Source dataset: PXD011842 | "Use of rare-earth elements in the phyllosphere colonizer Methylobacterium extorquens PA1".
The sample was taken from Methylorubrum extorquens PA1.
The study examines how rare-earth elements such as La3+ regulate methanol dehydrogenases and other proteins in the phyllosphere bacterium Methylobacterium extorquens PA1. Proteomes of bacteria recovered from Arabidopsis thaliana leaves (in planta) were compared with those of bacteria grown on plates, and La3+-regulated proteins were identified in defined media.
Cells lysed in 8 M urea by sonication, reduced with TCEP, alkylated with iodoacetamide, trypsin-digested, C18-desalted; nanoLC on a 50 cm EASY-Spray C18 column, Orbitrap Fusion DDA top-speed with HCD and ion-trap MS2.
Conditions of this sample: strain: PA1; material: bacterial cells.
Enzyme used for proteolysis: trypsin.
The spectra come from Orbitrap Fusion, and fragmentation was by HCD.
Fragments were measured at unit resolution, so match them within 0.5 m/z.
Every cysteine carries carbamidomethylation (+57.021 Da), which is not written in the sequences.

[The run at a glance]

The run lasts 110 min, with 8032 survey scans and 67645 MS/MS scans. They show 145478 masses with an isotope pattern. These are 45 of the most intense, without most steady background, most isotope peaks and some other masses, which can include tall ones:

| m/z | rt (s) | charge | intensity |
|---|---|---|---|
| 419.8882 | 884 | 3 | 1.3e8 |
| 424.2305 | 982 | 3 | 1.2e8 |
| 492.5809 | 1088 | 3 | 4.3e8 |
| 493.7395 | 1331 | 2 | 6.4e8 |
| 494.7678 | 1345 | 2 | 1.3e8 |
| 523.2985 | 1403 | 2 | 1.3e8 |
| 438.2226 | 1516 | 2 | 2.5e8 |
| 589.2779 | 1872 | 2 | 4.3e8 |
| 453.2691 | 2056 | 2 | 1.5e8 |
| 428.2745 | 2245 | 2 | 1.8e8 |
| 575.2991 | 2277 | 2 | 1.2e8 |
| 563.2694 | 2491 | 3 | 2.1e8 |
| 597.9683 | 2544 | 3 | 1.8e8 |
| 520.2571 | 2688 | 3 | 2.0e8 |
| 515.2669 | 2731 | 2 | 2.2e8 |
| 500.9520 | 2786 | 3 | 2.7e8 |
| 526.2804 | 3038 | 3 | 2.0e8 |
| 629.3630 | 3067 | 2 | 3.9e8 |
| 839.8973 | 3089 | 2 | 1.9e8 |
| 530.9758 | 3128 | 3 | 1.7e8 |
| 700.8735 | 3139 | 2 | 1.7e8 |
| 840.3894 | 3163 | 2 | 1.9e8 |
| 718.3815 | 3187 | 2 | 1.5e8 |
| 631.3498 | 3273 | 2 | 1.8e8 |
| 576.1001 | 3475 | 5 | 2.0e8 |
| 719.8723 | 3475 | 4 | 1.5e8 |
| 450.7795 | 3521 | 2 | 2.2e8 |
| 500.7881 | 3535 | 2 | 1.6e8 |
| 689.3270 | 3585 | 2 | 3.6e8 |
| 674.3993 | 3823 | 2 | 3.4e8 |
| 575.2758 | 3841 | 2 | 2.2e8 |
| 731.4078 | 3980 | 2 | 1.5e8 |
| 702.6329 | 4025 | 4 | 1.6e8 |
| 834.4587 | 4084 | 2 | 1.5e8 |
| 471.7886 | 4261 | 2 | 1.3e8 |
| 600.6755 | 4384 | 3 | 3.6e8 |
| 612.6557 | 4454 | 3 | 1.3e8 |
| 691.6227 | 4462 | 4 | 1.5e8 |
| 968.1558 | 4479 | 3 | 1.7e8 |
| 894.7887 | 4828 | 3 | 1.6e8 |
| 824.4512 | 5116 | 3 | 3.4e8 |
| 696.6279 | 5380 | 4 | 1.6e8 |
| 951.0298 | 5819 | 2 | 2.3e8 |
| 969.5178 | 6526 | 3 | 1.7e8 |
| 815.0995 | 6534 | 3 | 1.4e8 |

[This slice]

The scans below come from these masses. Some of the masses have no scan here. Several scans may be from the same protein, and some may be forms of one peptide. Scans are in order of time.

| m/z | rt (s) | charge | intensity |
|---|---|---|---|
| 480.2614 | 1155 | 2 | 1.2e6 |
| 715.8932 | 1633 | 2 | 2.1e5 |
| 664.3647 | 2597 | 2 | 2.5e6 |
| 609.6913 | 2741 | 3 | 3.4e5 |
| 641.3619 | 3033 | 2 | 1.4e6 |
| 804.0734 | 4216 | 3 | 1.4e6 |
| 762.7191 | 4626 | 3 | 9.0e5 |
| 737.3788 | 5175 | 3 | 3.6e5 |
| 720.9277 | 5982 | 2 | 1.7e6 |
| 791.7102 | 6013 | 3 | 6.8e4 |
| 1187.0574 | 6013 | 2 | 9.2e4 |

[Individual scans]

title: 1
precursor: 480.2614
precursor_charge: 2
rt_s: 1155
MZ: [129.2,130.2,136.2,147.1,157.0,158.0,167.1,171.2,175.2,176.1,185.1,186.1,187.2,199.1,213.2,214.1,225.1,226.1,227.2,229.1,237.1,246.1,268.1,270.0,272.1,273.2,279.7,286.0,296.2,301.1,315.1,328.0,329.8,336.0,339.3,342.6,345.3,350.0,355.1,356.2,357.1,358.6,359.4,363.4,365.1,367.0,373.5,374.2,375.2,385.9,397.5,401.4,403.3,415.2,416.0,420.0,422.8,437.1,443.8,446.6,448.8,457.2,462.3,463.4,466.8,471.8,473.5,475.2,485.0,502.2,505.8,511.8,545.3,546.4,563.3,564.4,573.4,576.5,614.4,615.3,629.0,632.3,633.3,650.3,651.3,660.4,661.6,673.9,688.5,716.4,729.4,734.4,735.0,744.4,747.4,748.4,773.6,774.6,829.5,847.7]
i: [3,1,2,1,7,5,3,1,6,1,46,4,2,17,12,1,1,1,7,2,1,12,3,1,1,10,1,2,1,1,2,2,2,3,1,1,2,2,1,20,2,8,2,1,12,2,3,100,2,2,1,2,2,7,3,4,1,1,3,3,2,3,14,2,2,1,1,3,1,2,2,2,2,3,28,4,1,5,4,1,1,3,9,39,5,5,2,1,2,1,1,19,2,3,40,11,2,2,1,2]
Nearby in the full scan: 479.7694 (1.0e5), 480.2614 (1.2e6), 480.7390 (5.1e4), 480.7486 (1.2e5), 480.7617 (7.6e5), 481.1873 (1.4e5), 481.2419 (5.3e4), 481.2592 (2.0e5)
Ranked matches:
  LVPSTSEAR [0.99]
Source protein: Tyrosine--tRNA ligase (tyrS, A0AAX3W9T0, Methylorubrum extorquens)
Fragment annotation:
175.2 y1
185.1 a2
213.2 b2
246.1 y2
273.2 y5-H2O^2
374.2 y7^2
375.2 y3
462.3 y4
463.4 y4 iso1
546.4 y5-NH3
563.3 y5
564.4 y5 iso1
632.3 y6-H2O
633.3 y6-NH3
650.3 y6
651.3 y6 iso1
747.4 y7
748.4 y7 iso1

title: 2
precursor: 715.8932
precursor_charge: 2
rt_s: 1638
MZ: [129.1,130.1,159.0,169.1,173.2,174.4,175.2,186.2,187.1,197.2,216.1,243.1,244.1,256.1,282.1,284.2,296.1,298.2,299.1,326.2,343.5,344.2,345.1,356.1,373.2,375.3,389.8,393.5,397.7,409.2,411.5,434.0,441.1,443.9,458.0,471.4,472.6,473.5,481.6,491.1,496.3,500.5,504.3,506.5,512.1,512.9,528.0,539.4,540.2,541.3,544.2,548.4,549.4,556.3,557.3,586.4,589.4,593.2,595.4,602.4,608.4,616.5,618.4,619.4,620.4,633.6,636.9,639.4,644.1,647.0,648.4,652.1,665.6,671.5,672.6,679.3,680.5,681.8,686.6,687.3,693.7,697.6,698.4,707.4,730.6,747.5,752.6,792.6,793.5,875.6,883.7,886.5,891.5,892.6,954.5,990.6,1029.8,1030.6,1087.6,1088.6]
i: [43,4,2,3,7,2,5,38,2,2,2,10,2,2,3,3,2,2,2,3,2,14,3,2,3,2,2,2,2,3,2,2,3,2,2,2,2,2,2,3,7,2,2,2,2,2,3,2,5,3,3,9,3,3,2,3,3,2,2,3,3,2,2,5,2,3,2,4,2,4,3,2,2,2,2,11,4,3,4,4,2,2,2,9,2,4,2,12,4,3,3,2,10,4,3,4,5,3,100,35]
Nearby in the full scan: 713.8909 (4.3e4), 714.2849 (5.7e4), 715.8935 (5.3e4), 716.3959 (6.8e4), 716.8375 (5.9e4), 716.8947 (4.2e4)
Ranked matches:
  TGGKPVVLMGGGTTR [0.99]
Source protein: Tyrosine--tRNA ligase (tyrS, A0AAX3W9T0, Methylorubrum extorquens)
Fragment annotation:
159.0 b2
175.2 y1
216.1 b3
326.2 b4-H2O
344.2 b4
548.4 y6
549.4 y6 iso1
639.4 b7
679.3 y7
680.5 y7 iso1
752.6 b8
792.6 y8
793.5 y8 iso1
883.7 b9
891.5 y9
892.6 y9 iso1
990.6 y10
1087.6 y11
1088.6 y11 iso1

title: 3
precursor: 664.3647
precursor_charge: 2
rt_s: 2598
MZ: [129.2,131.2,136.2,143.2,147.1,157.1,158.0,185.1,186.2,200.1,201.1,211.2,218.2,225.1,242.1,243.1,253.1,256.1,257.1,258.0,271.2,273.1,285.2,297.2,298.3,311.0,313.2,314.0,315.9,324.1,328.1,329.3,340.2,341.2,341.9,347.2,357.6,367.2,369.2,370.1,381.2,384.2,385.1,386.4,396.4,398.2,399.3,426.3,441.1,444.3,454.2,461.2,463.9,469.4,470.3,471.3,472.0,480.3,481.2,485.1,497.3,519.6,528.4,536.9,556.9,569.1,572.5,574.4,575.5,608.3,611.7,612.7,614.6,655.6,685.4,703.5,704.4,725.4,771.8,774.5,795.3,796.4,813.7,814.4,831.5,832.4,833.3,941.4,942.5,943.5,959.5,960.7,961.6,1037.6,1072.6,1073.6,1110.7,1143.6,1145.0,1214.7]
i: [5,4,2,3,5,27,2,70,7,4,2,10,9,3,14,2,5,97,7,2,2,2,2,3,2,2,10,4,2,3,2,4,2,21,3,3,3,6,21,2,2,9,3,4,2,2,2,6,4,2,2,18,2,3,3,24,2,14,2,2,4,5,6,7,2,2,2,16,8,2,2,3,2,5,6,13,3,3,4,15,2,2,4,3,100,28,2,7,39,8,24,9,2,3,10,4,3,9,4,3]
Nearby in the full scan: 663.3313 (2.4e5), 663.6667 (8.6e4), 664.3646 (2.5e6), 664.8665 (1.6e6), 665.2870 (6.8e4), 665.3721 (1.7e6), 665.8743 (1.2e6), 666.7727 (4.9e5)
Ranked matches:
  LAALQGAEINEAK [0.99]
Source protein: Tyrosine--tRNA ligase (tyrS, A0AAX3W9T0, Methylorubrum extorquens)
Fragment annotation:
147.1 y1
157.1 a2
185.1 b2
218.2 y2
256.1 b3
329.3 y3-H2O
341.2 a4
347.2 y3
369.2 b4
370.1 b4 iso1
444.3 y4-NH3
461.2 y4
469.4 a5
471.3 y9-H2O^2
480.3 b5-NH3
481.2 b5-NH3 iso1
497.3 b5
574.4 y5
575.5 y5 iso1
685.4 y6-H2O
703.5 y6
704.4 y6 iso1
774.5 y7
831.5 y8
832.4 y8 iso1
941.4 y9-H2O
942.5 y9-NH3
943.5 y9-NH3 iso1
959.5 y9
960.7 y9 iso1
1072.6 y10
1073.6 y10 iso1
1110.7 b11
1143.6 y11
1214.7 y12

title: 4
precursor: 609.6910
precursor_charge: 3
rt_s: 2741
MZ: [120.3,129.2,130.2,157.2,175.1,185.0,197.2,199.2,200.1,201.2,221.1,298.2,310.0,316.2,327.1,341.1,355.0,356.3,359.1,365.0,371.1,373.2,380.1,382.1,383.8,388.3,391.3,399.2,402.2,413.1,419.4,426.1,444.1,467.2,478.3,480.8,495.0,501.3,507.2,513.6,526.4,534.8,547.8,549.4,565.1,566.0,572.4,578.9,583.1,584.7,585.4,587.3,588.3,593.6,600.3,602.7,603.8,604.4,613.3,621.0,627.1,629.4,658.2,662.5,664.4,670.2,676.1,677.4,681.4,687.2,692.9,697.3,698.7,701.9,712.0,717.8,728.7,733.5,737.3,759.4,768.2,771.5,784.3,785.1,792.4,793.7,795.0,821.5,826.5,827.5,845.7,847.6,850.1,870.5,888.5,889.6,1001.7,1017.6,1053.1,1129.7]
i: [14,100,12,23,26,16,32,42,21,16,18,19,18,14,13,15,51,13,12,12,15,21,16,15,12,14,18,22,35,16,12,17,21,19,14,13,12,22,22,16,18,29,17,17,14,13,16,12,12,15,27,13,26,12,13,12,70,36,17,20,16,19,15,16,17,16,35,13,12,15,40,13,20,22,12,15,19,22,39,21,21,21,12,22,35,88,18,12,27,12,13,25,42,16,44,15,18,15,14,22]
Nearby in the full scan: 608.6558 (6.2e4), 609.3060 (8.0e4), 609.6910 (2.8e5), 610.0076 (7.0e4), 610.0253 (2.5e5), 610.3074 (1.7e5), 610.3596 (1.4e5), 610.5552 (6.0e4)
Ranked matches:
  KILTLEQIEANKEGIK [0.99]
Source protein: Tyrosine--tRNA ligase (tyrS, A0AAX3W9T0, Methylorubrum extorquens)
Fragment annotation:
129.2 y1-H2O
501.3 y9^2
534.8 b9^2
603.8 precursor-H2O^3
681.4 b6-NH3
737.3 y13^2
759.4 y7
793.7 y14^2
826.5 b7
827.5 b7 iso1
850.1 y15^2
888.5 y8
889.6 y8 iso1
1129.7 y10

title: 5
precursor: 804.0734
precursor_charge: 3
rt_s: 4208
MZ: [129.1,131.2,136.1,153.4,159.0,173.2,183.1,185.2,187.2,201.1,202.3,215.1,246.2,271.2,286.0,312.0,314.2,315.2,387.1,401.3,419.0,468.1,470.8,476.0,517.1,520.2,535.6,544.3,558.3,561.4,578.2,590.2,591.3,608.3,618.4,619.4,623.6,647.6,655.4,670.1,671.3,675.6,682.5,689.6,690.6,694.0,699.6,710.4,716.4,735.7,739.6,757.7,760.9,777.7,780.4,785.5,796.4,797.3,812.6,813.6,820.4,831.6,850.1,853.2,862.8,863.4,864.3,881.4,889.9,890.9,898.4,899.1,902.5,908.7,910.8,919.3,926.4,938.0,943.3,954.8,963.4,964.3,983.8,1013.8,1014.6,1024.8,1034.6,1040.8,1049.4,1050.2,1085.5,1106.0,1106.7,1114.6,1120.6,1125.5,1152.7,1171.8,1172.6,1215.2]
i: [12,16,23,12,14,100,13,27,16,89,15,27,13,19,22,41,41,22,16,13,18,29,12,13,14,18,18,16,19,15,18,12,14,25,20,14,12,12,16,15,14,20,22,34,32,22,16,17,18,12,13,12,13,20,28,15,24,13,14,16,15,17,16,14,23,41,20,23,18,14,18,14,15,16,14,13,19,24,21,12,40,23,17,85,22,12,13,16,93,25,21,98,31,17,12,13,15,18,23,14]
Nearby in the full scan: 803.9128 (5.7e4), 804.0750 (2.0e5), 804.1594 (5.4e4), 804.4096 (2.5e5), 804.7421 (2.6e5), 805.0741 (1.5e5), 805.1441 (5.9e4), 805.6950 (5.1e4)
Ranked matches:
  TVLATEATALMHGPDAAAAAAETAR [0.99]
Source protein: Tyrosine--tRNA ligase (tyrS, A0AAX3W9T0, Methylorubrum extorquens)
Fragment annotation:
173.2 a2
183.1 b2-H2O
201.1 b2
246.2 y2
314.2 b3
618.4 y6
689.6 y7
812.6 y17^2
831.6 y9
898.4 y19^2
902.5 y10
963.4 y20^2
1013.8 y21^2
1049.4 y22^2
1106.0 y23^2
1114.6 y12

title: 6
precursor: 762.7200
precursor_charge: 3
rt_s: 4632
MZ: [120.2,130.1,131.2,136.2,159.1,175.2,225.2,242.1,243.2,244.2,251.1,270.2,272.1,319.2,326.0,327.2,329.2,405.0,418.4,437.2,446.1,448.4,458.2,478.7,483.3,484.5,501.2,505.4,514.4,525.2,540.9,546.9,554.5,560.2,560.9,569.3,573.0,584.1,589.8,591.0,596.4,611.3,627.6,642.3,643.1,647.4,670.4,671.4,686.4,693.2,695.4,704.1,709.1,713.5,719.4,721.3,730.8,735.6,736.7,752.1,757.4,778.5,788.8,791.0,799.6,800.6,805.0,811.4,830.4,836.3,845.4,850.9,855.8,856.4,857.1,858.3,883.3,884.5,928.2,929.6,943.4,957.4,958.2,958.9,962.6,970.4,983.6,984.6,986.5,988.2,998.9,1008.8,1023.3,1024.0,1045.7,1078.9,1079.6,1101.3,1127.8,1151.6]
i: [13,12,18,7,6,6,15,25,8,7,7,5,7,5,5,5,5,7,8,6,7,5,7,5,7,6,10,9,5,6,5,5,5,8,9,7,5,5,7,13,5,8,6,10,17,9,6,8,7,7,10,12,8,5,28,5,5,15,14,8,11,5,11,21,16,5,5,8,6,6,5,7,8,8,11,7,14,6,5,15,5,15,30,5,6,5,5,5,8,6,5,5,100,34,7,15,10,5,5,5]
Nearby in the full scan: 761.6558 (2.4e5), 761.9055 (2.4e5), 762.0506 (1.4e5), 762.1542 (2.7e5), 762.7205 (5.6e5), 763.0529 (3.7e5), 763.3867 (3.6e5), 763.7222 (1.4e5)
Ranked matches:
  LQMGGSDQWGNIVNGIDLGRR [0.90]
Source protein: Tyrosine--tRNA ligase (tyrS, A0AAX3W9T0, Methylorubrum extorquens)
Fragment annotation:
159.1 imm(W)
175.2 y1
225.2 b2-NH3
242.1 b2
501.2 y4
642.3 y12^2
735.6 y13^2
799.6 y14^2
857.1 y15^2
957.4 y18^2
986.5 b9-NH3
1023.3 y19^2

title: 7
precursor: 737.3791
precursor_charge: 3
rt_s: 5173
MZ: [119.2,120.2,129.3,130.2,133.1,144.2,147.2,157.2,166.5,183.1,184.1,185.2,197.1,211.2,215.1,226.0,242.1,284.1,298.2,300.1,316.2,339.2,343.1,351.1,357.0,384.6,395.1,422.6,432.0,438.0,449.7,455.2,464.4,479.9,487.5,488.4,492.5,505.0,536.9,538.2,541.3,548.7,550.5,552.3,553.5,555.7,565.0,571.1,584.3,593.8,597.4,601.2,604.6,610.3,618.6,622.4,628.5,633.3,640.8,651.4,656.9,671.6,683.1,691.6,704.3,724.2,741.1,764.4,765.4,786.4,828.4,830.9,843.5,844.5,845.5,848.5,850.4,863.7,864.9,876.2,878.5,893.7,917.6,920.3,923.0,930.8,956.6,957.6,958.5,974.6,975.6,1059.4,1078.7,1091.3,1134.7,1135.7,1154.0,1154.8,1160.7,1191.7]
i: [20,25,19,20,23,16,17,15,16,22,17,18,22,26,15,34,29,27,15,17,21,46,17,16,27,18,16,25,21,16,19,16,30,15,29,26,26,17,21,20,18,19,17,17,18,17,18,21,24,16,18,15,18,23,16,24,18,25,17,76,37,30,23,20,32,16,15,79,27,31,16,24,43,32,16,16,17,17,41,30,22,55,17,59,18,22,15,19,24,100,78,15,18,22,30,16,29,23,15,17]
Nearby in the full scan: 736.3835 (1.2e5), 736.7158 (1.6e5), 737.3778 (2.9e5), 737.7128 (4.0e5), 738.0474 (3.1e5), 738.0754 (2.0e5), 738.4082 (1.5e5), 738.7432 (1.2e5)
Ranked matches:
  MGTPQLYALTCPLLTTSSGAK [0.99]
Source protein: Tyrosine--tRNA ligase (tyrS, A0AAX3W9T0, Methylorubrum extorquens)
Fragment annotation:
147.2 y1
618.6 y12^2
628.5 b6
651.4 y7
724.2 b13^2
764.4 y8
765.4 y8 iso1
830.9 b15^2
848.5 y16^2
958.5 b9-NH3
974.6 y10
1134.7 y11
1135.7 y11 iso1

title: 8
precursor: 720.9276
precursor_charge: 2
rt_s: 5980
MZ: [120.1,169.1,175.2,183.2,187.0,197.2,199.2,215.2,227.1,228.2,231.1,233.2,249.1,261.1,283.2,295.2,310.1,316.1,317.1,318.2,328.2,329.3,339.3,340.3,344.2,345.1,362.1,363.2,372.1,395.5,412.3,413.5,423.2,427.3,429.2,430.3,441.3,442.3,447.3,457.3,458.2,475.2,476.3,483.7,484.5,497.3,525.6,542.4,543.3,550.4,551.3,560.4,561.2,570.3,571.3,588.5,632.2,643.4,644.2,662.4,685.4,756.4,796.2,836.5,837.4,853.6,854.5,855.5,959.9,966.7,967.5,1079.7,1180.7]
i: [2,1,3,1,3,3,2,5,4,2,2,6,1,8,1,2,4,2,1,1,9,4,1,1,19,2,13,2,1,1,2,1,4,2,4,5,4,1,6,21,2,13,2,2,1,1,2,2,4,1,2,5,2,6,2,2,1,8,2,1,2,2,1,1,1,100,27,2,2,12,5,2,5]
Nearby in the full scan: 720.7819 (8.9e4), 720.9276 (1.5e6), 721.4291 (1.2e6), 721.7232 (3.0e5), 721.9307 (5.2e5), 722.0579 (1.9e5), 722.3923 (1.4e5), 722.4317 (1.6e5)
Ranked matches:
  LFTLLPLPEIER [0.99]
Source protein: Tyrosine--tRNA ligase (tyrS, A0AAX3W9T0, Methylorubrum extorquens)
Fragment annotation:
120.1 imm(F)
175.2 y1
233.2 a2
261.1 b2
344.2 b3-H2O
362.1 b3
363.2 b3 iso1
427.3 y7^2
447.3 a4
457.3 b4-H2O
458.2 b4-H2O iso1
475.2 b4
476.3 b4 iso1
560.4 a5
570.3 b5-H2O
571.3 b5-H2O iso1
588.5 b5
643.4 y5
644.2 y5 iso1
853.6 y7
854.5 y7 iso1
966.7 y8
967.5 y8 iso1
1079.7 y9
1180.7 y10

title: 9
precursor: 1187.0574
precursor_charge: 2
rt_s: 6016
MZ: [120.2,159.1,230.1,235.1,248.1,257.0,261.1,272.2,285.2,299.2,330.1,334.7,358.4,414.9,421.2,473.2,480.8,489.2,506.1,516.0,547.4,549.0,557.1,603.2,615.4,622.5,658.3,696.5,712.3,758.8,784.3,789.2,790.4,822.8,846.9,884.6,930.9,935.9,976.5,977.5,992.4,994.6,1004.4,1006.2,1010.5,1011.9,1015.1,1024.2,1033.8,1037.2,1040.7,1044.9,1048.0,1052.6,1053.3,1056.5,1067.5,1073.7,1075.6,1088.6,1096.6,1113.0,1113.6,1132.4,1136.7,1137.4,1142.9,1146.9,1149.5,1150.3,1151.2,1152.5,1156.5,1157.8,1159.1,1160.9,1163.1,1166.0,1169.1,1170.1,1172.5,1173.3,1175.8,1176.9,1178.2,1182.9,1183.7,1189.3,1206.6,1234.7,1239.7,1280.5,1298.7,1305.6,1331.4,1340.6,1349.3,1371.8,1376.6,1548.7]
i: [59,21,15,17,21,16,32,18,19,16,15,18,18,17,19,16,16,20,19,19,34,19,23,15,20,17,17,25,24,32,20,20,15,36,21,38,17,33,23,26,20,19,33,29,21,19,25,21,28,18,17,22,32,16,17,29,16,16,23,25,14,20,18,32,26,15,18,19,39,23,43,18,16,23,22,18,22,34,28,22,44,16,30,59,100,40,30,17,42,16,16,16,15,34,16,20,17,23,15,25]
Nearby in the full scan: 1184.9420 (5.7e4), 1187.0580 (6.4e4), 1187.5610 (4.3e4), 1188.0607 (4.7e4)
Ranked matches:
  FLSFGESGN[+0.9840]GAVMVDNAEWLTK [0.95]
Source protein: Tyrosine--tRNA ligase (tyrS, A0AAX3W9T0, Methylorubrum extorquens)
Fragment annotation:
159.1 imm(W)
230.1 y2-H2O
248.1 y2
261.1 b2
330.1 b3-H2O
547.4 y4
658.3 y5-H2O
846.9 y16^2
976.5 y8
1075.6 y9
1113.6 y21^2
1149.5 b12-H2O
1150.3 b12-H2O iso1
1178.2 precursor-H2O^2
1206.6 y10
1280.5 b13-H2O
1298.7 b13
1305.6 y11
1376.6 y12
1548.7 y14

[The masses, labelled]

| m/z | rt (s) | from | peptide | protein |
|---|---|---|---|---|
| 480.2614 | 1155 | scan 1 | LVPSTSEAR | tyrS |
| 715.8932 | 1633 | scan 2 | TGGKPVVLMGGGTTR | tyrS |
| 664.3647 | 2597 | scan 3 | LAALQGAEINEAK | tyrS |
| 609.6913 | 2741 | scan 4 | KILTLEQIEANKEGIK | tyrS |
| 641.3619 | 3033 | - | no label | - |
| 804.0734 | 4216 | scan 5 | TVLATEATALMHGPDAAAAAAETAR | tyrS |
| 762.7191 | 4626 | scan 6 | LQMGGSDQWGNIVNGIDLGRR | tyrS |
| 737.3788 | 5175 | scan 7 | MGTPQLYALTCPLLTTSSGAK | tyrS |
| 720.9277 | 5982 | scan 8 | LFTLLPLPEIER | tyrS |
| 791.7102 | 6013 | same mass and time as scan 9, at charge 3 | FLSFGESGN[+0.9840]GAVMVDNAEWLTK | tyrS |
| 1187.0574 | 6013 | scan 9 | FLSFGESGN[+0.9840]GAVMVDNAEWLTK | tyrS |

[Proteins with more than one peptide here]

- Scans 1, 2, 3, 4, 5, 6, 7, 8 and 9: 9 peptides of Tyrosine--tRNA ligase (tyrS, A0AAX3W9T0, Methylorubrum extorquens). These scans cover residues 70-84, 96-111, 117-138, 199-240, 279-328 and 367-375 of its 423 residues.